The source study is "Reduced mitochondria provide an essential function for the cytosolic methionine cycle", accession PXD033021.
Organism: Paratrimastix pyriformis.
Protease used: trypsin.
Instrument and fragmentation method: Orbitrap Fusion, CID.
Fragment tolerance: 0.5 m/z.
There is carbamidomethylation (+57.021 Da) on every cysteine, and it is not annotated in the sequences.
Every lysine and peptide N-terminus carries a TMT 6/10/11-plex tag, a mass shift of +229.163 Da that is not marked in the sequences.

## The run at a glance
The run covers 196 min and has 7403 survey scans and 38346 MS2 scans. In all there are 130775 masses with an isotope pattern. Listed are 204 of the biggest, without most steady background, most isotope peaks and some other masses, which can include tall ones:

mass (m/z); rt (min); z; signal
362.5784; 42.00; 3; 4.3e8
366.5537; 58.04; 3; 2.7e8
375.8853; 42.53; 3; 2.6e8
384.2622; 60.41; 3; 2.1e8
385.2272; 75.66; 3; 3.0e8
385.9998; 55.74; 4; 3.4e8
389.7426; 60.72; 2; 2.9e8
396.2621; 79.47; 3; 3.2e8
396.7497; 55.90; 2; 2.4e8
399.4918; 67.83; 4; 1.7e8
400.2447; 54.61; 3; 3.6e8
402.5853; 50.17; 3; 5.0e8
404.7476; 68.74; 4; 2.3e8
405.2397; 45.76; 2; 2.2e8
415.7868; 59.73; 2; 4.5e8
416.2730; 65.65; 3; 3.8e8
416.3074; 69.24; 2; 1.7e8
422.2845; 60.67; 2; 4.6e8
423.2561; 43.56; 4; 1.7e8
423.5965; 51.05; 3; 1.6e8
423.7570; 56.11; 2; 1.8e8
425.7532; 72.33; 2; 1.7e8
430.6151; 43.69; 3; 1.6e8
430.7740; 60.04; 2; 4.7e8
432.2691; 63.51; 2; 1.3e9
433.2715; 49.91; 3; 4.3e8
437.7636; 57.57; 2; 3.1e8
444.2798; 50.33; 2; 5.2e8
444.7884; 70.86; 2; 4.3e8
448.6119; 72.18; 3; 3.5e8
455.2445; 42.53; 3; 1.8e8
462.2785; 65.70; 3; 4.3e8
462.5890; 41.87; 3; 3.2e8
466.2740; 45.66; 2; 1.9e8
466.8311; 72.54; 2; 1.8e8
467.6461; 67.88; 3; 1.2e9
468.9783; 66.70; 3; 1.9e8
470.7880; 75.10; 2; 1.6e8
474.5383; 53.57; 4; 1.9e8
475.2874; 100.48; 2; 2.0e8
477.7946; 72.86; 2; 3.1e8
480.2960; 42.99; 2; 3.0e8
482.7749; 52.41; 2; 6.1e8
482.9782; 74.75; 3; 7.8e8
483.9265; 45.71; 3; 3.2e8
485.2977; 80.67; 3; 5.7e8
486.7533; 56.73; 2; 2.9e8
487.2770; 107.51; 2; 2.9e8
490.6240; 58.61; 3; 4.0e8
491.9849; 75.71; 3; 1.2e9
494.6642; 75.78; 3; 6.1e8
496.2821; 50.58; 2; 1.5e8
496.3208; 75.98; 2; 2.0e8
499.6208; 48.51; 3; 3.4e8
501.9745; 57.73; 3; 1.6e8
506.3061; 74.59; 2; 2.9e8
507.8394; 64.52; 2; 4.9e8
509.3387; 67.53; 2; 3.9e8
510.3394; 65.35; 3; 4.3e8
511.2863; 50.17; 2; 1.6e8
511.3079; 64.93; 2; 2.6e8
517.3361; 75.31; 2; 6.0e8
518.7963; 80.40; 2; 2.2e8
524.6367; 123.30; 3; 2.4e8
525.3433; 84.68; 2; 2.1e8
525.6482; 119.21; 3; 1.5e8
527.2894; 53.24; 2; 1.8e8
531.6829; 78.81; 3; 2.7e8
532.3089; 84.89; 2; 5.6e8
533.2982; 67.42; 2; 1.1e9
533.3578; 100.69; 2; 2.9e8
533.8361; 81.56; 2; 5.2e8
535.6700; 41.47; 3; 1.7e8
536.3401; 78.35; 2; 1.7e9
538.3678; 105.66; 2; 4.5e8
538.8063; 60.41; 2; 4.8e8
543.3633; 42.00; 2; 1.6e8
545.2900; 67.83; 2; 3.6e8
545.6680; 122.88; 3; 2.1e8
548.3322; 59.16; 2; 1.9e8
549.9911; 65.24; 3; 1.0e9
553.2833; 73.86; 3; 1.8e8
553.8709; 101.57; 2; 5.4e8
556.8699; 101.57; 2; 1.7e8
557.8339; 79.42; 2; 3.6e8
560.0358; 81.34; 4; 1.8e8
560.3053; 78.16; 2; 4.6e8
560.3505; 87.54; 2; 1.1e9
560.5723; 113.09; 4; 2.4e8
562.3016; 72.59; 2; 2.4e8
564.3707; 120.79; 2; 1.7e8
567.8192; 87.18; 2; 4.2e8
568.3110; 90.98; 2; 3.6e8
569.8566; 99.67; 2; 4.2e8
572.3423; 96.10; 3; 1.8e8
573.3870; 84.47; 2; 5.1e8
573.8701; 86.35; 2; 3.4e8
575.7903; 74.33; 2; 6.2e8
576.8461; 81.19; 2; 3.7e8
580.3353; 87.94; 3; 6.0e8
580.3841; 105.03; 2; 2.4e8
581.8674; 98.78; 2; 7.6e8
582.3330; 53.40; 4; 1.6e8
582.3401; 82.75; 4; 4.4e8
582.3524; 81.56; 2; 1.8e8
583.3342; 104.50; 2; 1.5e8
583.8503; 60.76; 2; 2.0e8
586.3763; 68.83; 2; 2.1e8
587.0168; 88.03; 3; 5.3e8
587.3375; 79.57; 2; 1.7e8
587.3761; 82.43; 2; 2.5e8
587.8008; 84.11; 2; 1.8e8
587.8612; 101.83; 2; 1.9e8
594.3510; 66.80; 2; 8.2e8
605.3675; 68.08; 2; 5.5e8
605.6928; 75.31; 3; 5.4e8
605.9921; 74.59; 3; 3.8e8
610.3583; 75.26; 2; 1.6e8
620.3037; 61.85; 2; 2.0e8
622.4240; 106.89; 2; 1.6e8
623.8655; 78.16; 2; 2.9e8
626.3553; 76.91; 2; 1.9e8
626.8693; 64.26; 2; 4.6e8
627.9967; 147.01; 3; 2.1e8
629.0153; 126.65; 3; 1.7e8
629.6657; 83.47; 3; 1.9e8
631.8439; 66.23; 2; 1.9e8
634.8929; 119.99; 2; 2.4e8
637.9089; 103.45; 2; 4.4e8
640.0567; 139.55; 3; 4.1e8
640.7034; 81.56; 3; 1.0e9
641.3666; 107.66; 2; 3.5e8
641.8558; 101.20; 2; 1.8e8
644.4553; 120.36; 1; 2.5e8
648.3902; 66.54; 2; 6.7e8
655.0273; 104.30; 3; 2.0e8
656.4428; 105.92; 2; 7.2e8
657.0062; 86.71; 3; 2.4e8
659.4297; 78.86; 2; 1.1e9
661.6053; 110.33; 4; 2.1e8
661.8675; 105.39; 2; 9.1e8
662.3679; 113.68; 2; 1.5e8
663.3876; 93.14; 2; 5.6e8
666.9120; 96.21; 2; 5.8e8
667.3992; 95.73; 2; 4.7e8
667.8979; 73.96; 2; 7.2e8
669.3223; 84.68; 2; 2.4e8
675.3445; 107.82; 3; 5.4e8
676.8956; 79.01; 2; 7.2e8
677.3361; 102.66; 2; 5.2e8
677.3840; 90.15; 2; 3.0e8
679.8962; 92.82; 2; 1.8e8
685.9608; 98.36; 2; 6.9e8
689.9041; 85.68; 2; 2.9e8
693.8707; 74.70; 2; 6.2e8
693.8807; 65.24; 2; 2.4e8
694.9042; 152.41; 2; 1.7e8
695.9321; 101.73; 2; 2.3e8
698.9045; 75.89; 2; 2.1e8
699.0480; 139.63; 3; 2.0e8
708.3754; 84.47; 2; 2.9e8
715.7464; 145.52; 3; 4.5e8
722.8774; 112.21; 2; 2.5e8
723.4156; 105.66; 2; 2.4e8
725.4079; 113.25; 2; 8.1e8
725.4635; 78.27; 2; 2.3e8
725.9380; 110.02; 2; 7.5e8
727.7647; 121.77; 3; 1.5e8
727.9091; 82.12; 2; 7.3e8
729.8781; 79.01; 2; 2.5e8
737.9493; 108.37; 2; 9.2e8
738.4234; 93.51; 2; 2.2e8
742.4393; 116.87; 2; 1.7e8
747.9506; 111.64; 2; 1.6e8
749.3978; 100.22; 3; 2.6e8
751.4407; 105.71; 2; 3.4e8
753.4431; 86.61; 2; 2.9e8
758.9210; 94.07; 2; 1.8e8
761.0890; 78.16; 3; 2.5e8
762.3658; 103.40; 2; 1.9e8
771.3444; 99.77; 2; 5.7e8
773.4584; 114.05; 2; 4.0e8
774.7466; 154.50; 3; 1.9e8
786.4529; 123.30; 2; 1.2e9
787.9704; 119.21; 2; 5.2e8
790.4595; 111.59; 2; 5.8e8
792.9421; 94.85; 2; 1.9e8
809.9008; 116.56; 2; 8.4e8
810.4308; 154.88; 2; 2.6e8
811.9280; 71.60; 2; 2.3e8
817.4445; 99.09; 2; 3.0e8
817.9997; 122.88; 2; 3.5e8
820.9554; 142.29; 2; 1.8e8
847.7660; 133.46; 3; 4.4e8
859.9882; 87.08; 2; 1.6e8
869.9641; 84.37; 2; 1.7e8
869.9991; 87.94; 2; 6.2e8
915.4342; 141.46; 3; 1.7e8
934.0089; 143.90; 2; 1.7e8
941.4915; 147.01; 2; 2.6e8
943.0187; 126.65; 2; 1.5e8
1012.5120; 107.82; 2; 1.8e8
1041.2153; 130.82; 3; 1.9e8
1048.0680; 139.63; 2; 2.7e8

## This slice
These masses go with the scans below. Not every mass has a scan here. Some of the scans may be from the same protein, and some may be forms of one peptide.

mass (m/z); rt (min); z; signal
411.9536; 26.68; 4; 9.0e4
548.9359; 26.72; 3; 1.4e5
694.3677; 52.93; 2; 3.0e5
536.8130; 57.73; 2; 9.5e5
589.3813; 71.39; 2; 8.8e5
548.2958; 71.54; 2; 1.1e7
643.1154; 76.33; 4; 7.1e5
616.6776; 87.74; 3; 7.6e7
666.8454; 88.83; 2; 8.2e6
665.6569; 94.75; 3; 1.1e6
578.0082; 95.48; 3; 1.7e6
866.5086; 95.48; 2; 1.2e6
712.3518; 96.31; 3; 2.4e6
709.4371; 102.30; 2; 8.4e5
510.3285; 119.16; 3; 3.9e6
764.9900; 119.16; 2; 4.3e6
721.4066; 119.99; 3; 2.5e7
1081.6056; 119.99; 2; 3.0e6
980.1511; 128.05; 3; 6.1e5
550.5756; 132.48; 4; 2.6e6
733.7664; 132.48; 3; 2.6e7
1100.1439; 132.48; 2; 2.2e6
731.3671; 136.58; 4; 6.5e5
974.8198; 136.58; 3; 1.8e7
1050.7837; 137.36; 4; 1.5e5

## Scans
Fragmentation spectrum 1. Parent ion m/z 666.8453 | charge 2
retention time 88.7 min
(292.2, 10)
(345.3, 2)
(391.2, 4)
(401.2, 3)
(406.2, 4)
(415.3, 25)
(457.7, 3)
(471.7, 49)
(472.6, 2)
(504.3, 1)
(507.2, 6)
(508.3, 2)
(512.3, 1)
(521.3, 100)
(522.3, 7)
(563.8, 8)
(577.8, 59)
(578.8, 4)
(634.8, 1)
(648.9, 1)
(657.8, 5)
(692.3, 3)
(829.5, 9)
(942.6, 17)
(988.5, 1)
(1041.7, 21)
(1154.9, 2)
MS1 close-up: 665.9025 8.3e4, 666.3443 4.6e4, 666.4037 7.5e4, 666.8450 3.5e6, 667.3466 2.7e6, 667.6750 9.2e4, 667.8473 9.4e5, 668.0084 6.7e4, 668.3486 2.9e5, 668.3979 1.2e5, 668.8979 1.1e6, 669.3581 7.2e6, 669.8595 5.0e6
Interpreted peaks:
292.2  y2
391.2  y3
345.3  b1
692.3  b4
829.5  b5
415.3  b5^2
942.6  b6
471.7  b6^2
1041.7  b7
521.3  b7^2
577.8  b8^2
657.8  precursor-18^2
ID: DYPSHIVIC
Chance of being right: 99%
Not ruled out: none close
From: dihydropyrimidine dehydrogenase (NADP(+)) (PAPYR_7651, A0ABQ8UI72)

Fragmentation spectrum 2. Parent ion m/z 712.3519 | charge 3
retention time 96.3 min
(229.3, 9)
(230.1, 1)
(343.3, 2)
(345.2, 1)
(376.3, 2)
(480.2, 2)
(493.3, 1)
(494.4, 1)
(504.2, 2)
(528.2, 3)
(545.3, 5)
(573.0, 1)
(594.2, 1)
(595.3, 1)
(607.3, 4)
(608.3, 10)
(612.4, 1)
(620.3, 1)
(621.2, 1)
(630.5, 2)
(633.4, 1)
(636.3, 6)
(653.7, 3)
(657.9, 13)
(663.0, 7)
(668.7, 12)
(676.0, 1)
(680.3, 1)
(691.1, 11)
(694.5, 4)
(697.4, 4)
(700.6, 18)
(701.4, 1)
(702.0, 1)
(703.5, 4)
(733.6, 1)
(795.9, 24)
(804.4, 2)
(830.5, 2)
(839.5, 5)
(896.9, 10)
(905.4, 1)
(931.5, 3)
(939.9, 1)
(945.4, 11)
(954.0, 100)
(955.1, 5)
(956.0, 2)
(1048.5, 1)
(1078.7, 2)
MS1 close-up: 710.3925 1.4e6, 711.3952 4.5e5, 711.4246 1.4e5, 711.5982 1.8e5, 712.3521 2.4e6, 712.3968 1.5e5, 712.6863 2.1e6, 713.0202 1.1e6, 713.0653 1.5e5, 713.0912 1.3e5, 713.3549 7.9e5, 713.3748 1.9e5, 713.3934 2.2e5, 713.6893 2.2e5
Interpreted peaks:
229.3  y2
545.3  y5
504.2  b6^2
1078.7  b7
608.3  b8^2
657.9  b9^2
795.9  b11^2
839.5  b12^2
896.9  b13^2
954.0  b14^2
668.7  b15^3
528.2  y5-17
804.4  y7-17
830.5  b12-18^2
945.4  b14-18^2
ID: HNYYEAAHVIYSDNPL
Chance of being right: 99%
Not ruled out: none close
From: dihydropyrimidine dehydrogenase (NADP(+)) (PAPYR_7651, A0ABQ8UI72)

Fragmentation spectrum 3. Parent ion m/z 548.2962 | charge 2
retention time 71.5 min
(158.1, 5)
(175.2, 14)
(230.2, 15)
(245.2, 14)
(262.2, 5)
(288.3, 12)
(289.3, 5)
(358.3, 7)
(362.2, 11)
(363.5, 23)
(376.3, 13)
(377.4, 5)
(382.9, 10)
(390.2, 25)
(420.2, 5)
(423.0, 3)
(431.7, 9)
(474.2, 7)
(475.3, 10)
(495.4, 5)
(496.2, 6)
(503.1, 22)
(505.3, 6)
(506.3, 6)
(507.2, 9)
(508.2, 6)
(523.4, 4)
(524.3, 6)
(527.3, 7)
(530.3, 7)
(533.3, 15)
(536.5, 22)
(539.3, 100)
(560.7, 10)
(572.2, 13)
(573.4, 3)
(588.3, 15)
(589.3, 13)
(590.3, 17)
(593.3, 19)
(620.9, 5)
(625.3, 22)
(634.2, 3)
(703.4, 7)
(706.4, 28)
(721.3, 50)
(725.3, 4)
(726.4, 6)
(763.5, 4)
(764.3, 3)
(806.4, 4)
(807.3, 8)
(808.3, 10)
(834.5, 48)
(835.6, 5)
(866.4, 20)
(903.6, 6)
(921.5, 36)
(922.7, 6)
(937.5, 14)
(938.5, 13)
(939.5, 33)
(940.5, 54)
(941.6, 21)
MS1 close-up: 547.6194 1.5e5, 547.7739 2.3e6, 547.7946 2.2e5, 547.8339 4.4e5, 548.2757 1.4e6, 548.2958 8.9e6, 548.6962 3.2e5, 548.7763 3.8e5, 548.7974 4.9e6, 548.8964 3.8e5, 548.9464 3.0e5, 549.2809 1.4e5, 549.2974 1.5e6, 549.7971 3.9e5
Interpreted peaks:
175.2  y1
262.2  y2
593.3  y5
706.4  y6
390.2  b1
590.3  b3
721.3  b4
834.5  b5
921.5  b6
158.1  y1-17
358.3  y3-17
288.3  y5-18^2
572.2  b3-18
703.4  b4-18
903.6  b6-18
362.2  a1
475.3  a2
806.4  a5
539.3  precursor-18^2
573.4  b3-18 13C
835.6  b5 13C
922.7  b6 13C
ID: CISMISR
Chance of being right: 99%
Not ruled out: none close
From: dihydropyrimidine dehydrogenase (NADP(+)) (PAPYR_7651, A0ABQ8UI72)

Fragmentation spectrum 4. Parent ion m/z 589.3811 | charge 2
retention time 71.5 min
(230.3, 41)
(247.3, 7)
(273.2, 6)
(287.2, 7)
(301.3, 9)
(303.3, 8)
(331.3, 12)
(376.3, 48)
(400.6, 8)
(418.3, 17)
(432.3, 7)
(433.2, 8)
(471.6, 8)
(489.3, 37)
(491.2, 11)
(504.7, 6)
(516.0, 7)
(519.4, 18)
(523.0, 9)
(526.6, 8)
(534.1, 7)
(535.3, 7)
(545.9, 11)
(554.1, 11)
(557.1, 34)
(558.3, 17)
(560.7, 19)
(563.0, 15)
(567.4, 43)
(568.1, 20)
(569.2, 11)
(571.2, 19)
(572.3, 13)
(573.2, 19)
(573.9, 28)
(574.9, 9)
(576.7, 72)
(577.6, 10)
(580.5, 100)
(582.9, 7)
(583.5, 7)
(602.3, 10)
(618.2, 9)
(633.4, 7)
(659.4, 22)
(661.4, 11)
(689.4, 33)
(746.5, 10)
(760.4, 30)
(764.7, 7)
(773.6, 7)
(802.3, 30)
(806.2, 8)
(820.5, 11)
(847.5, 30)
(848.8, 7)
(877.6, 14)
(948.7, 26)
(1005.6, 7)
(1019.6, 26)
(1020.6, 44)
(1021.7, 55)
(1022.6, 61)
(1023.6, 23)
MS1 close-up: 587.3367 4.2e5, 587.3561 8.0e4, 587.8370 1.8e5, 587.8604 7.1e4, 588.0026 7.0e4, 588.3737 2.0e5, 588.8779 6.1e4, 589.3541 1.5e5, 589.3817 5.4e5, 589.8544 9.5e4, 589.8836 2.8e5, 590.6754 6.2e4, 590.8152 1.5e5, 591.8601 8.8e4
Interpreted peaks:
376.3  y1
489.3  y2
602.3  y3
659.4  y4
760.4  y5
847.5  y6
331.3  b1
418.3  b2
519.4  b3
689.4  b5
802.3  b6
303.3  a1
491.2  a3
580.5  precursor-18^2
ID: TSTGILK
Chance of being right: 99%
Not ruled out: none close
From: Serine/threonine-protein kinase mph1 (PAPYR_6888, A0ABQ8UEB5)

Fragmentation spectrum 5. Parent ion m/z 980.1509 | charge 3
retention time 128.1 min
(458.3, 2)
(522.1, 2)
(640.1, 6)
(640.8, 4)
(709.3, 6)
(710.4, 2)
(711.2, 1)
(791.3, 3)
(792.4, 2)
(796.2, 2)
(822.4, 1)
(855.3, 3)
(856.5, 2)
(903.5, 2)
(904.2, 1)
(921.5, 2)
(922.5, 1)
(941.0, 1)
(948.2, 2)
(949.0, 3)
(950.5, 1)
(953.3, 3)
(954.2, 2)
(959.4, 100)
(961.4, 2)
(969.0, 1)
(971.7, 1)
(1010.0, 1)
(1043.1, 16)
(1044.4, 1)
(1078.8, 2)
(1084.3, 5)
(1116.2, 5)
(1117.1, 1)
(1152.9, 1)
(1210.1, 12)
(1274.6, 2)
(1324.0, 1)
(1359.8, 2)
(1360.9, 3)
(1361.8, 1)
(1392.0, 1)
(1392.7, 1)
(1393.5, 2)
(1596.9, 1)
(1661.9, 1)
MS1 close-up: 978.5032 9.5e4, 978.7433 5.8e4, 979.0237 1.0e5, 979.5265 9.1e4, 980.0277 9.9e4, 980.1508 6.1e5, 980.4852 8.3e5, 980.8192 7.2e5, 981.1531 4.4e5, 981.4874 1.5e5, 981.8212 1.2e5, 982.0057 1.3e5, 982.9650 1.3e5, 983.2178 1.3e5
Interpreted peaks:
855.3  y7
709.3  b4
640.1  b7^2
953.3  y8-17
710.4  b4 13C
856.5  y7 13C
954.2  y8-17 13C
ID: GCFDLVKPTLSEYDAFDEAM[+15.9949]R
Chance of being right: 90%
Not ruled out: none close
From: dihydropyrimidine dehydrogenase (NADP(+)) (PAPYR_7651, A0ABQ8UI72)

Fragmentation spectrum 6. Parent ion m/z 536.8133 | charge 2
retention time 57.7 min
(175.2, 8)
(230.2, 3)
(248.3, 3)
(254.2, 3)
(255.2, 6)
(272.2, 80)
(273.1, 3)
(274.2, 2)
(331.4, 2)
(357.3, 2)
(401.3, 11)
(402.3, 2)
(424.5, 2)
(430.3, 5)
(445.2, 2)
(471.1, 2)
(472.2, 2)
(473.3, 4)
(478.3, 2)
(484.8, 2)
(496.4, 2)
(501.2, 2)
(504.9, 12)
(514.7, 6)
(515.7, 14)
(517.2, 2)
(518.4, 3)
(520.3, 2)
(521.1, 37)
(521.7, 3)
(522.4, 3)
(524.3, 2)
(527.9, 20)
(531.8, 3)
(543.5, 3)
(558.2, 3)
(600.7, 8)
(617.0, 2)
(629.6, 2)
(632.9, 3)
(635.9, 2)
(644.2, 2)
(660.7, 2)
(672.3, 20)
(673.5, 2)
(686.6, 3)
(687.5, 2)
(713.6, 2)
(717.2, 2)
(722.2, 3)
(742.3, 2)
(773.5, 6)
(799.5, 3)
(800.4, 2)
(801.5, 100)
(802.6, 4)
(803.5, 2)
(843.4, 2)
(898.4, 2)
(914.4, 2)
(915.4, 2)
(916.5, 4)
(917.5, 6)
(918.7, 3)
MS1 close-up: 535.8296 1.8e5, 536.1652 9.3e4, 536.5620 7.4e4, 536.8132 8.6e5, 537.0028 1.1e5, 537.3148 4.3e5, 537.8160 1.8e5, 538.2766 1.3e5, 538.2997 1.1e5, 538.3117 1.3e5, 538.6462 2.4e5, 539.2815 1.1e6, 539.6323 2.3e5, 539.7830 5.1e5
Interpreted peaks:
175.2  y1
272.2  y2
401.3  y3
430.3  b2
543.5  b3
672.3  b4
801.5  b5
254.2  y2-18
255.2  y2-17
773.5  a5
527.9  precursor-18^2
673.5  b4 13C
802.6  b5 13C
ID: TVIEEPR
Chance of being right: 85%
Not ruled out: none close
From: Histone chaperone ASF1B (PAPYR_10883, A0ABQ8U7W6)

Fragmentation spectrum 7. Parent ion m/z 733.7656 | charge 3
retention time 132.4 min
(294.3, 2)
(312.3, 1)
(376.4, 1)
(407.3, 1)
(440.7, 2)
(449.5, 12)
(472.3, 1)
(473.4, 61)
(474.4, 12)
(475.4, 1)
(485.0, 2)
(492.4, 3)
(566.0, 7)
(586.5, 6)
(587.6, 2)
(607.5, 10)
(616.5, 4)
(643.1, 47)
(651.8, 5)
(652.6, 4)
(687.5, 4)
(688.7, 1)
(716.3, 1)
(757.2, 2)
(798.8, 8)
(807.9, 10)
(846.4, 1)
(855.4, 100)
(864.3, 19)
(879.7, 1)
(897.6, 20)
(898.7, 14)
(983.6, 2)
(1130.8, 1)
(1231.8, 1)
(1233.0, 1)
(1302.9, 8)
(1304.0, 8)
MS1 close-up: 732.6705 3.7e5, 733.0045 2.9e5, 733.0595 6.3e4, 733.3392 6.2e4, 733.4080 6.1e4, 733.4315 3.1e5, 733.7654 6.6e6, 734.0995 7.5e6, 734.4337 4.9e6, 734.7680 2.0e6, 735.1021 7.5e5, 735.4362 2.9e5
Interpreted peaks:
376.4  y1
473.4  y2
586.5  y3
687.5  y4
897.6  y6
449.5  y6^2
983.6  b8
492.4  b8^2
566.0  b9^2
1231.8  b10
616.5  b10^2
1302.9  b11
651.8  b11^2
757.2  b13^2
807.9  b14^2
864.3  b15^2
607.5  b10-18^2
643.1  b11-18^2
855.4  b15-18^2
474.4  y2 13C
587.6  y3 13C
688.7  y4 13C
898.7  y6 13C
ID: EASAQGPLFTAPLTIPK
Chance of being right: 99%
Not ruled out: none close
From: dihydropyrimidine dehydrogenase (NADP(+)) (PAPYR_7651, A0ABQ8UI72)

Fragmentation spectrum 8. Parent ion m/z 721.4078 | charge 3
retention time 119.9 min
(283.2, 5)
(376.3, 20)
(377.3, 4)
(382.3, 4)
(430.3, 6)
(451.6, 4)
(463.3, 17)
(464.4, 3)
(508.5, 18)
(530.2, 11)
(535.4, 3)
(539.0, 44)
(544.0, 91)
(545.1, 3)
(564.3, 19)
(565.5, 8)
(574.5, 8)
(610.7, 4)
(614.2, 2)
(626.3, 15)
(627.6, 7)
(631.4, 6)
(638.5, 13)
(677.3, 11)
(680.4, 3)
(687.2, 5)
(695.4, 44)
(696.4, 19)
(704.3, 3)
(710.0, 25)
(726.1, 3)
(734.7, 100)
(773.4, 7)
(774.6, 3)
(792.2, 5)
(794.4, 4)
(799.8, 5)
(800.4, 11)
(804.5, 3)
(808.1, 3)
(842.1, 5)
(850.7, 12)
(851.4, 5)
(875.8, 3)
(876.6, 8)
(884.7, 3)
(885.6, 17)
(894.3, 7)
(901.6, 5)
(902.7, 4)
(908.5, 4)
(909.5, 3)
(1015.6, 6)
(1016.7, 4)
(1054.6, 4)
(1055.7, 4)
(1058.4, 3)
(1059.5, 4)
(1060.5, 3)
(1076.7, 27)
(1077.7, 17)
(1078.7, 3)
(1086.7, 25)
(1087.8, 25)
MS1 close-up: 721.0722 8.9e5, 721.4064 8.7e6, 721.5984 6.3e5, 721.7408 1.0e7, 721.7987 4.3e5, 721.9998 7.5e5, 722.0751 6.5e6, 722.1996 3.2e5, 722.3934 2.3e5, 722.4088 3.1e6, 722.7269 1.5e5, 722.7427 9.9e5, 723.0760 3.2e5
Interpreted peaks:
376.3  y1
463.3  y2
564.3  y3
695.4  y4
794.4  y5
908.5  y6
1076.7  y8
539.0  y8^2
574.5  y9^2
631.4  y10^2
430.3  b2
626.3  b4
773.4  b5
901.6  b6
1015.6  b7
508.5  b7^2
1086.7  b8
544.0  b8^2
734.7  b12^2
850.7  b14^2
677.3  y4-18
530.2  y8-18^2 or y8-17^2
377.3  y1 13C
464.4  y2 13C
696.4  y4 13C
909.5  y6 13C
1016.7  b7 13C
1077.7  y8 13C
ID: SLPVFQNAPANVMTSK
Chance of being right: 99%
Not ruled out: none close
From: dihydropyrimidine dehydrogenase (NADP(+)) (PAPYR_7651, A0ABQ8UI72)

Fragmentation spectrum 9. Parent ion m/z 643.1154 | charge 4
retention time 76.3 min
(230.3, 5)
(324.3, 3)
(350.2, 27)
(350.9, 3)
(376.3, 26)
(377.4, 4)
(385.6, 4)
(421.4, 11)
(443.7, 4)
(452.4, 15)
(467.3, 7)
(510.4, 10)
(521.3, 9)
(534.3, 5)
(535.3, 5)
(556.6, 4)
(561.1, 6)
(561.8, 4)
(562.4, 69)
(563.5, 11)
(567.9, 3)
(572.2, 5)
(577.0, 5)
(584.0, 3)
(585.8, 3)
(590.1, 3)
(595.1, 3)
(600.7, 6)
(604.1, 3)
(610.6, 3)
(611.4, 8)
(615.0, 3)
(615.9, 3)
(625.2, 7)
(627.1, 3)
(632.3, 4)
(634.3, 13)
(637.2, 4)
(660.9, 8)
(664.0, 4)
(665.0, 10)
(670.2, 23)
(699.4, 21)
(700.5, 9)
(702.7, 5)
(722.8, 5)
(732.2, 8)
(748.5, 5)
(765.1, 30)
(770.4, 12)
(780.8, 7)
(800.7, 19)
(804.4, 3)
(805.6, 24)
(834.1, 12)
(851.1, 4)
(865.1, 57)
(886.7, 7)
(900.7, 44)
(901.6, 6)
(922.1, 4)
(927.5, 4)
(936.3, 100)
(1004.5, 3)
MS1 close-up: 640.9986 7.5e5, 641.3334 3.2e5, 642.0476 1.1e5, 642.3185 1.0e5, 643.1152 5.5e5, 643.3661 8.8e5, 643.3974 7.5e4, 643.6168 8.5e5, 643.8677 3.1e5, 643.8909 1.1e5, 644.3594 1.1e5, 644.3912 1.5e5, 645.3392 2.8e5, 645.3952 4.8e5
Interpreted peaks:
376.3  y1
562.4  y2
699.4  y3
350.2  y3^2
770.4  y4
421.4  y5^2
521.3  y7^2
834.1  y13^2
535.3  b3
452.4  b6^2
665.0  b10^2
765.1  b12^2
510.4  b12^3
800.7  b13^2
865.1  b14^2
900.7  b15^2
936.3  b16^2
1004.5  b17^2
670.2  b17^3
377.4  y1 13C
563.5  y2 13C
ID: PHAIVRPTVQAEAEAAHWK
Chance of being right: 99%
Not ruled out: none close
From: dihydropyrimidine dehydrogenase (NADP(+)) (PAPYR_7651, A0ABQ8UI72)

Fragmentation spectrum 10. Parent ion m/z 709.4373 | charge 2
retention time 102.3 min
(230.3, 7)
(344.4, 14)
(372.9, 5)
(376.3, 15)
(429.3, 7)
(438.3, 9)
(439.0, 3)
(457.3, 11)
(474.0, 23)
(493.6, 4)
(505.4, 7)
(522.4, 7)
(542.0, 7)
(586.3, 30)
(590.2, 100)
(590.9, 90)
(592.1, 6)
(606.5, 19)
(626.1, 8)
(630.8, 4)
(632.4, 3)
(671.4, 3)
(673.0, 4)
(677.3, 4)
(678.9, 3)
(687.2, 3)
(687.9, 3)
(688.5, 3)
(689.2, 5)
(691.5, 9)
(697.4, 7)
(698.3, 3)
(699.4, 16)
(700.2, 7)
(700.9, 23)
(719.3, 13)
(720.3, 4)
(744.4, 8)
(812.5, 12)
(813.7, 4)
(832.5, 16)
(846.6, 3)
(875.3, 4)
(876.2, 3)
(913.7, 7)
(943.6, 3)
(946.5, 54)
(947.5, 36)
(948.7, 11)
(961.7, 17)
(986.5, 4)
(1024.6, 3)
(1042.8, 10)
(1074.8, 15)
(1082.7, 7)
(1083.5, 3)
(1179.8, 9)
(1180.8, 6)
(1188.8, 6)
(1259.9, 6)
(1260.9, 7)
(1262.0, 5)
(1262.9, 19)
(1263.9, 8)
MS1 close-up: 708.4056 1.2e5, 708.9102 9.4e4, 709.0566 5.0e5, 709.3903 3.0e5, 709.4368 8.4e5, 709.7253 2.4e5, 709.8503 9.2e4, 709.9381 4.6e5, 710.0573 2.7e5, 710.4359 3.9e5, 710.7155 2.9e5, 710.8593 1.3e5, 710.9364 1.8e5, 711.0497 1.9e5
Interpreted peaks:
376.3  y1
505.4  y2
606.5  y3
719.3  y4
832.5  y5
961.7  y6
1074.8  y7
344.4  b1
457.3  b2
586.3  b3
699.4  b4
812.5  b5
913.7  b6
1042.8  b7
943.6  y6-18
1024.6  b7-18
429.3  a2
720.3  y4 13C
813.7  b5 13C
ID: NIELLTEK
Chance of being right: 99%
Not ruled out: none close
From: dihydropyrimidine dehydrogenase (NADP(+)) (PAPYR_7651, A0ABQ8UI72)

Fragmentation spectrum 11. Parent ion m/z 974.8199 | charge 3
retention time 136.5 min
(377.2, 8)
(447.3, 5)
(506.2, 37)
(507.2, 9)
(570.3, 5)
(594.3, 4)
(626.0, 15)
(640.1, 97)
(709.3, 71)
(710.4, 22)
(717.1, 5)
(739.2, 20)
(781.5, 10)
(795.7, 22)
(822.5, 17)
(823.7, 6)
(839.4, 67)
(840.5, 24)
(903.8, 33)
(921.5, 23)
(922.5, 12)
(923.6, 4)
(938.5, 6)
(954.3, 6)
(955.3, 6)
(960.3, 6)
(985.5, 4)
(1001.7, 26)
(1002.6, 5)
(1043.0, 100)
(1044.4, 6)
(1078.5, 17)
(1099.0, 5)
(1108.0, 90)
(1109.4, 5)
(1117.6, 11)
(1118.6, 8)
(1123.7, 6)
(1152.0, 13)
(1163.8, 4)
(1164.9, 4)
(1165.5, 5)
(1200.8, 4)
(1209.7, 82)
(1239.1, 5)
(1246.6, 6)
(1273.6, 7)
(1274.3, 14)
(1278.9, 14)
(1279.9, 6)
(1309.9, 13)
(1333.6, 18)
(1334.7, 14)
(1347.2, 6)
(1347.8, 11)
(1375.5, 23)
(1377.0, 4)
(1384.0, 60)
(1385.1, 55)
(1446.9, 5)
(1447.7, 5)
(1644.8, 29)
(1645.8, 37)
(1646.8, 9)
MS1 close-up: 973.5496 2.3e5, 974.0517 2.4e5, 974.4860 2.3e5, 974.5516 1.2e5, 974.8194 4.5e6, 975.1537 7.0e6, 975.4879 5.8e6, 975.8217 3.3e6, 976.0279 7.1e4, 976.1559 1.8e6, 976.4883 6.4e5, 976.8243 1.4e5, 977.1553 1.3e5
Against scan 5, the neutral mass is about 15.99 Da lighter. The peaks in common include that scan's b4 and b7^2. Shifted by that mass: scan 5's y7 to 839.4.
Interpreted peaks:
377.2  y3
506.2  y4
839.4  y7
954.3  y8
1117.6  y9
1246.6  y10
1333.6  y11
1446.9  y12
1644.8  y14
1001.7  y15^2
1108.0  y17^2
447.3  b2
594.3  b3
709.3  b4
822.5  b5
921.5  b6
1278.9  b7
640.1  b7^2
795.7  b10^2
903.8  b12^2
1043.0  b14^2
1078.5  b15^2
1152.0  b16^2
1273.6  b18^2
1347.8  a8
507.2  y4 13C
710.4  b4 13C
823.7  b5 13C
840.5  y7 13C
922.5  b6 13C
1118.6  y9 13C
1279.9  b7 13C
1334.7  y11 13C
1447.7  y12 13C
1645.8  y14 13C
ID: GCFDLVKPTLSEYDAFDEAMR
Chance of being right: 99%
Not ruled out: none close
From: dihydropyrimidine dehydrogenase (NADP(+)) (PAPYR_7651, A0ABQ8UI72)

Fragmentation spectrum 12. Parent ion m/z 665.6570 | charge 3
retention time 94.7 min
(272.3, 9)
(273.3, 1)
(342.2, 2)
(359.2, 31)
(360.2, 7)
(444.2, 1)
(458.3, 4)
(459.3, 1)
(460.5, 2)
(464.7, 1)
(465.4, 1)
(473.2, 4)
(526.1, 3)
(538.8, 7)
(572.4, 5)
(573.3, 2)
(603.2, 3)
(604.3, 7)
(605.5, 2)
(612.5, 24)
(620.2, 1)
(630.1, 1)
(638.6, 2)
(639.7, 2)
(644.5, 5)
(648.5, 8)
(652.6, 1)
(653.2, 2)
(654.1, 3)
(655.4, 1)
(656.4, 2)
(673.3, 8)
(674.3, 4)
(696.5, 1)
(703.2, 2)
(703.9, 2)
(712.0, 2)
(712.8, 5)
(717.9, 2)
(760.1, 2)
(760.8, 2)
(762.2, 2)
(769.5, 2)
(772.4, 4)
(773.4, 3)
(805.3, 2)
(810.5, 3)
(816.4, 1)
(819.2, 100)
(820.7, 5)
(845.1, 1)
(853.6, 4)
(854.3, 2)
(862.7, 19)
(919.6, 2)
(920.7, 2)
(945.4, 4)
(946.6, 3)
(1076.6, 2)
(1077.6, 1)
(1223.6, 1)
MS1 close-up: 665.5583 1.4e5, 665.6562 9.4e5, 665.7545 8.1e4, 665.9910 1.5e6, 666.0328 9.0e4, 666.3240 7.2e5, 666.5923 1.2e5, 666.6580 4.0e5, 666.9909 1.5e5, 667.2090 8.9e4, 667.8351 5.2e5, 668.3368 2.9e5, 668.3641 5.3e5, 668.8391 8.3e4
Interpreted peaks:
272.3  y2
359.2  y3
458.3  y4
572.4  y5
673.3  y6
772.4  y7
919.6  y8
460.5  y8^2
604.3  b3
945.4  b6
538.8  b7^2
612.5  b8^2
819.2  b12^2
862.7  b13^2
342.2  y3-17
603.2  b8-18^2
853.6  b13-18^2
360.2  y3 13C
459.3  y4 13C
573.3  y5 13C
674.3  y6 13C
920.7  y8 13C
ID: TLCPDEMM[+15.9949]VTNVSPR
Chance of being right: 98%
Not ruled out: none close
From: dihydropyrimidine dehydrogenase (NADP(+)) (PAPYR_7651, A0ABQ8UI72)

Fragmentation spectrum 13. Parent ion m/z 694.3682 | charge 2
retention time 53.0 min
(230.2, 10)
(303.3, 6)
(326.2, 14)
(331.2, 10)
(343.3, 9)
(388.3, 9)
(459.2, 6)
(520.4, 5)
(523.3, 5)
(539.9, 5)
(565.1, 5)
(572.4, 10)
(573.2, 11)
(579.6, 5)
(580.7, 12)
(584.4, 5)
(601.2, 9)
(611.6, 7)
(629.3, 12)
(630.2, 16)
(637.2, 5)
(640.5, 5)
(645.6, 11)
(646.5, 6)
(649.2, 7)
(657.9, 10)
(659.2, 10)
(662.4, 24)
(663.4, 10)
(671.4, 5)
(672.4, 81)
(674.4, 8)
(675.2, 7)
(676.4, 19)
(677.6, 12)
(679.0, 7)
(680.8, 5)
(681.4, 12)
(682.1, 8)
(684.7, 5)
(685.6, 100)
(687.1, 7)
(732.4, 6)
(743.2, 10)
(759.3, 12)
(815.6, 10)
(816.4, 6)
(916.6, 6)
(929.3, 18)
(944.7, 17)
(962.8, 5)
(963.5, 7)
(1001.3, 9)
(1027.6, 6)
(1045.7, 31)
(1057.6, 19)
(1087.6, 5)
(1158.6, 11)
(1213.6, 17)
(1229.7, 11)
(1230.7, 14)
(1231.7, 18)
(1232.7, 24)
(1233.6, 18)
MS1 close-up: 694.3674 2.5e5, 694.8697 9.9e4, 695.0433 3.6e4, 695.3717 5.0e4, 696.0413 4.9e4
Interpreted peaks:
343.3  y3
572.4  y5
629.3  y6
929.3  y8
1057.6  y9
331.2  b1
459.2  b2
645.6  b3
759.3  b4
944.7  b6
1045.7  b7
1213.6  b9
326.2  y3-17
1027.6  b7-18
303.3  a1
916.6  a6
685.6  precursor-18^2
ID: TQWNGQTPAR
Chance of being right: 99%
Not ruled out: none close
From: dihydropyrimidine dehydrogenase (NADP(+)) (PAPYR_7651, A0ABQ8UI72)

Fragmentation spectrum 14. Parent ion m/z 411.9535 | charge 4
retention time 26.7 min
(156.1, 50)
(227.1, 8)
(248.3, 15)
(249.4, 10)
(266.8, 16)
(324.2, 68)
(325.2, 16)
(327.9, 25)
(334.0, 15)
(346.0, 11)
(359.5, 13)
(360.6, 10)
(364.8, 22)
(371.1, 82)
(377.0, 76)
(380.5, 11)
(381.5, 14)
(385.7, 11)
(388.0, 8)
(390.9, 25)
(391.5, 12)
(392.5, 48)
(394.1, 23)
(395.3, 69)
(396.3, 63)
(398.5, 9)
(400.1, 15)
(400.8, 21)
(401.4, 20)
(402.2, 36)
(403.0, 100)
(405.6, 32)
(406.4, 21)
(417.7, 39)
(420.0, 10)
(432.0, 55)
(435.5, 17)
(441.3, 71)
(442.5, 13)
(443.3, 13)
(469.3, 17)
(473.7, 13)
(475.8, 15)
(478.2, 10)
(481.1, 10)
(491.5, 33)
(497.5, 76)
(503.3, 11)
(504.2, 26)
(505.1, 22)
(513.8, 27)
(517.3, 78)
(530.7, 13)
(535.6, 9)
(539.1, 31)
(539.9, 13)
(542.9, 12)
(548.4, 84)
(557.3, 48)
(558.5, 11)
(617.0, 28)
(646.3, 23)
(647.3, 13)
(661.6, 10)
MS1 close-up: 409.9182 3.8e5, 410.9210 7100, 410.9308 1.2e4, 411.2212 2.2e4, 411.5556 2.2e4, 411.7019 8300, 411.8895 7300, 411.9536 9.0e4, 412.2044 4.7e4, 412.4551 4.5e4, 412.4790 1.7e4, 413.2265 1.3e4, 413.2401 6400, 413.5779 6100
Interpreted peaks:
156.1  y1
227.1  y2
324.2  y3
395.3  y4
346.0  y7^2
381.5  y8^2
432.0  y9^2
517.3  b3
646.3  b4
392.5  b5^2
478.2  b7^2
513.8  b8^2
557.3  b9^2
661.6  b11^2
497.5  b13^3
ID: TGEEHTAASHAPAH
Chance of being right: 99%
Not ruled out: none close
From: dihydropyrimidine dehydrogenase (NADP(+)) (PAPYR_7651, A0ABQ8UI72)

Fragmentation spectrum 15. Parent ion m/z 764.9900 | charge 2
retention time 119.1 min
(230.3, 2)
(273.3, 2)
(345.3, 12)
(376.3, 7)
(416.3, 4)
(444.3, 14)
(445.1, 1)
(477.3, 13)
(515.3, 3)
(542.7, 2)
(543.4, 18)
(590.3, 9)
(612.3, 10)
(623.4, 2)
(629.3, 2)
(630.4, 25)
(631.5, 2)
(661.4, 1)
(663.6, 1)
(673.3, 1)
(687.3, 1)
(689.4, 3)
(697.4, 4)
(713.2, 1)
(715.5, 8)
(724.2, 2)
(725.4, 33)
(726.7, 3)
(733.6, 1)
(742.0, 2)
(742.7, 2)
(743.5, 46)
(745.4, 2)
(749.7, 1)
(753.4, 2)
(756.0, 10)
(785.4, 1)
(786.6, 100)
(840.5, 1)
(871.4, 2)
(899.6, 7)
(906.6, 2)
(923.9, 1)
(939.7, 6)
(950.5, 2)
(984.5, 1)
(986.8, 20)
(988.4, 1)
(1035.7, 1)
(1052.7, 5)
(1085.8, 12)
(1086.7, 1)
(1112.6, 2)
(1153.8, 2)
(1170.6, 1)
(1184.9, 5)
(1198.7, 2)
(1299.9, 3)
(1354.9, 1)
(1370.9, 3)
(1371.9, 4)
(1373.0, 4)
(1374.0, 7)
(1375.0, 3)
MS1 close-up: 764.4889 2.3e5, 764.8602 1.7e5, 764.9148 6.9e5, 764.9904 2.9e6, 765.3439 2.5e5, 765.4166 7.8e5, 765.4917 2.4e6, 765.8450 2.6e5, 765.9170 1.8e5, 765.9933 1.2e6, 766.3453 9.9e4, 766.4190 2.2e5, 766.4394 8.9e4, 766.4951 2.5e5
Interpreted peaks:
376.3  y1
477.3  y2
590.3  y3
786.6  y5
899.6  y6
986.8  y7
1085.8  y8
1184.9  y9
345.3  b1
444.3  b2
543.4  b3
630.4  b4
743.5  b5
939.7  b7
1052.7  b8
1153.8  b9
612.3  b4-18
725.4  b5-18
416.3  a2
515.3  a3
715.5  a5
756.0  precursor-18^2
445.1  b2 13C
631.5  b4 13C
1086.7  y8 13C
ID: DVVSIPVITK
Chance of being right: 99%
Not ruled out: none close
From: dihydropyrimidine dehydrogenase (NADP(+)) (PAPYR_7651, A0ABQ8UI72)

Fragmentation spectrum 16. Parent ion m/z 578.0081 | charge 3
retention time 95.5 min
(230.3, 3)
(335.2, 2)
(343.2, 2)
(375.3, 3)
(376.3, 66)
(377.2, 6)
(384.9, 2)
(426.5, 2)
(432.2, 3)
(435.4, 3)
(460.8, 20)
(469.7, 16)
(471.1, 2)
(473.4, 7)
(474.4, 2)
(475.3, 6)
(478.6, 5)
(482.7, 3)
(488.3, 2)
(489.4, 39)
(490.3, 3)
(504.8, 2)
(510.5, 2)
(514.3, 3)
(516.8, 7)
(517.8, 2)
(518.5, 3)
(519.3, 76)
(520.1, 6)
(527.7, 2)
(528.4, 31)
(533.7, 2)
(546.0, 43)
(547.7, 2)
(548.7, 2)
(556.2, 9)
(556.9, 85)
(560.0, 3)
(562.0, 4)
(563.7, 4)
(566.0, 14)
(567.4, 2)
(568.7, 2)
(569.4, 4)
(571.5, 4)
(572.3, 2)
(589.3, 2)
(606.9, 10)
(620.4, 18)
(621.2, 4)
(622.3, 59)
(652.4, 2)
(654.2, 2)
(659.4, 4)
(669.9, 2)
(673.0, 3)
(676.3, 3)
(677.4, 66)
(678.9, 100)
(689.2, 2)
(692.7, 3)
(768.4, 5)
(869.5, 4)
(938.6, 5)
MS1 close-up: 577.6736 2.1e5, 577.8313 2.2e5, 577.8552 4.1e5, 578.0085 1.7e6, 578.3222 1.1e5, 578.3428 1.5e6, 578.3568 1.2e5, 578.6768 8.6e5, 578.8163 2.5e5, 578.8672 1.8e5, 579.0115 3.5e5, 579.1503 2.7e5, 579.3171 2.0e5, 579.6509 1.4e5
Interpreted peaks:
376.3  y1
489.4  y2
620.4  y3
677.4  y4
432.2  y6^2
475.3  b3
768.4  b6
869.5  b7
528.4  b9^2
556.9  b10^2
622.3  b11^2
678.9  b12^2
659.4  y4-18
469.7  b8-18^2
519.3  b9-18^2
377.2  y1 13C
490.3  y2 13C
621.2  y3 13C
ID: SSAPPVTSVGMIK
Chance of being right: 99%
Not ruled out: none close
From: dihydropyrimidine dehydrogenase (NADP(+)) (PAPYR_7651, A0ABQ8UI72)

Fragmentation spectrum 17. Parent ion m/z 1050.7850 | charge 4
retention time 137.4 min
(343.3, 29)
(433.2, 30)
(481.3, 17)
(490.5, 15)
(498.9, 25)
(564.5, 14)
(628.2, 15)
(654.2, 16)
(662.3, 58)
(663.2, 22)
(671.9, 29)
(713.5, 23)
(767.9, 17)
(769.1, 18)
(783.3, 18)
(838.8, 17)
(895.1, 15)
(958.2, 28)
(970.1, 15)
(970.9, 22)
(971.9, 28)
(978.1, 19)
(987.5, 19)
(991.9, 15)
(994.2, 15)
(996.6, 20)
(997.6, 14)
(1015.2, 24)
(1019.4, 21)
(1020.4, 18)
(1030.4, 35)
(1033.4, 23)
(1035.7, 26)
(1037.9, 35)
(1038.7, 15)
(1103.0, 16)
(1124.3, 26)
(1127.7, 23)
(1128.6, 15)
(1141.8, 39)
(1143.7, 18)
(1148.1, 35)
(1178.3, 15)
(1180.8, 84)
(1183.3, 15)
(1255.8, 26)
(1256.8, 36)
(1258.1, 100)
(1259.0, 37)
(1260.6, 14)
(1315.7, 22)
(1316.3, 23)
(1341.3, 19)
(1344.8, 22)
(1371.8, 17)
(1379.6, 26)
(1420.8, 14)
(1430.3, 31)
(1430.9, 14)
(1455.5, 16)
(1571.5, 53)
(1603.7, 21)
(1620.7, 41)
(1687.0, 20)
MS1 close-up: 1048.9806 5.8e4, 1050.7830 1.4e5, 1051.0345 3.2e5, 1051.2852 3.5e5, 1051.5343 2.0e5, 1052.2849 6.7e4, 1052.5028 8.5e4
Interpreted peaks:
433.2  y2
662.3  y4
481.3  y7^2
1260.6  y10
978.1  y18^2
1143.7  y21^2
1258.1  y23^2
1183.3  y32^3
343.3  b1
996.6  b7
1127.7  b8
1255.8  b9
1687.0  b13
1180.8  b20^2
1620.7  b29^2
1420.8  y26-18^2
1379.6  y25^2 or y11-18
663.2  y4 13C
997.6  b7 13C
1128.6  b8 13C
ID: LPVNNQTMQSTQDPMIFAGGDLAGSHSIVEAVNDGK
Chance of being right: 90%
Not ruled out: none close
From: dihydropyrimidine dehydrogenase (NADP(+)) (PAPYR_7651, A0ABQ8UI72)

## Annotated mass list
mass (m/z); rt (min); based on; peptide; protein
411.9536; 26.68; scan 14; TGEEHTAASHAPAH; dihydropyrimidine dehydrogenase (NADP(+)) (A0ABQ8UI72)
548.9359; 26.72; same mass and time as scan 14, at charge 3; TGEEHTAASHAPAH; dihydropyrimidine dehydrogenase (NADP(+)) (A0ABQ8UI72)
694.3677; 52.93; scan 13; TQWNGQTPAR; dihydropyrimidine dehydrogenase (NADP(+)) (A0ABQ8UI72)
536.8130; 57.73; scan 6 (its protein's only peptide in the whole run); TVIEEPR; Histone chaperone ASF1B (A0ABQ8U7W6) (rests on one peptide)
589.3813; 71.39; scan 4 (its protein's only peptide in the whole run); TSTGILK; Serine/threonine-protein kinase mph1 (A0ABQ8UEB5) (rests on one peptide)
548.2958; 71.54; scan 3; CISMISR; dihydropyrimidine dehydrogenase (NADP(+)) (A0ABQ8UI72)
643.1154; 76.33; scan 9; PHAIVRPTVQAEAEAAHWK; dihydropyrimidine dehydrogenase (NADP(+)) (A0ABQ8UI72)
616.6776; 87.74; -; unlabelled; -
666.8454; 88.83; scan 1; DYPSHIVIC; dihydropyrimidine dehydrogenase (NADP(+)) (A0ABQ8UI72)
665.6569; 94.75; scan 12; TLCPDEMM[+15.9949]VTNVSPR; dihydropyrimidine dehydrogenase (NADP(+)) (A0ABQ8UI72)
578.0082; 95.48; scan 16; SSAPPVTSVGMIK; dihydropyrimidine dehydrogenase (NADP(+)) (A0ABQ8UI72)
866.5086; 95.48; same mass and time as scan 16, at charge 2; SSAPPVTSVGMIK; dihydropyrimidine dehydrogenase (NADP(+)) (A0ABQ8UI72)
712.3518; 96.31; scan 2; HNYYEAAHVIYSDNPL; dihydropyrimidine dehydrogenase (NADP(+)) (A0ABQ8UI72)
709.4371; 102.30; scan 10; NIELLTEK; dihydropyrimidine dehydrogenase (NADP(+)) (A0ABQ8UI72)
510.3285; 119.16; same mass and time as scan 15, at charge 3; DVVSIPVITK; dihydropyrimidine dehydrogenase (NADP(+)) (A0ABQ8UI72)
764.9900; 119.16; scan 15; DVVSIPVITK; dihydropyrimidine dehydrogenase (NADP(+)) (A0ABQ8UI72)
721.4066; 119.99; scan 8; SLPVFQNAPANVMTSK; dihydropyrimidine dehydrogenase (NADP(+)) (A0ABQ8UI72)
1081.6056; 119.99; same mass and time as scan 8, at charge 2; SLPVFQNAPANVMTSK; dihydropyrimidine dehydrogenase (NADP(+)) (A0ABQ8UI72)
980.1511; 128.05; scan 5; GCFDLVKPTLSEYDAFDEAM[+15.9949]R; dihydropyrimidine dehydrogenase (NADP(+)) (A0ABQ8UI72)
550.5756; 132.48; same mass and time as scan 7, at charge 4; EASAQGPLFTAPLTIPK; dihydropyrimidine dehydrogenase (NADP(+)) (A0ABQ8UI72)
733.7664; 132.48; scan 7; EASAQGPLFTAPLTIPK; dihydropyrimidine dehydrogenase (NADP(+)) (A0ABQ8UI72)
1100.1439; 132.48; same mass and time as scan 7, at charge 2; EASAQGPLFTAPLTIPK; dihydropyrimidine dehydrogenase (NADP(+)) (A0ABQ8UI72)
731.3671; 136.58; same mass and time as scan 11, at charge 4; GCFDLVKPTLSEYDAFDEAMR; dihydropyrimidine dehydrogenase (NADP(+)) (A0ABQ8UI72)
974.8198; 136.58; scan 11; GCFDLVKPTLSEYDAFDEAMR; dihydropyrimidine dehydrogenase (NADP(+)) (A0ABQ8UI72)
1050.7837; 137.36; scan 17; LPVNNQTMQSTQDPMIFAGGDLAGSHSIVEAVNDGK; dihydropyrimidine dehydrogenase (NADP(+)) (A0ABQ8UI72)

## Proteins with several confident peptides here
- Scans 1, 2, 3, 5, 7, 8, 9, 10, 11, 12, 13, 14, 15, 16 and 17: 14 peptides of dihydropyrimidine dehydrogenase (NADP(+)) (PAPYR_7651, A0ABQ8UI72). These scans cover residues 27-45, 57-77, 106-121, 283-298, 444-479, 535-547, 561-575, 594-601, 616-624, 684-693, 777-783, 848-874 and 1004-1017 of its 1017 residues.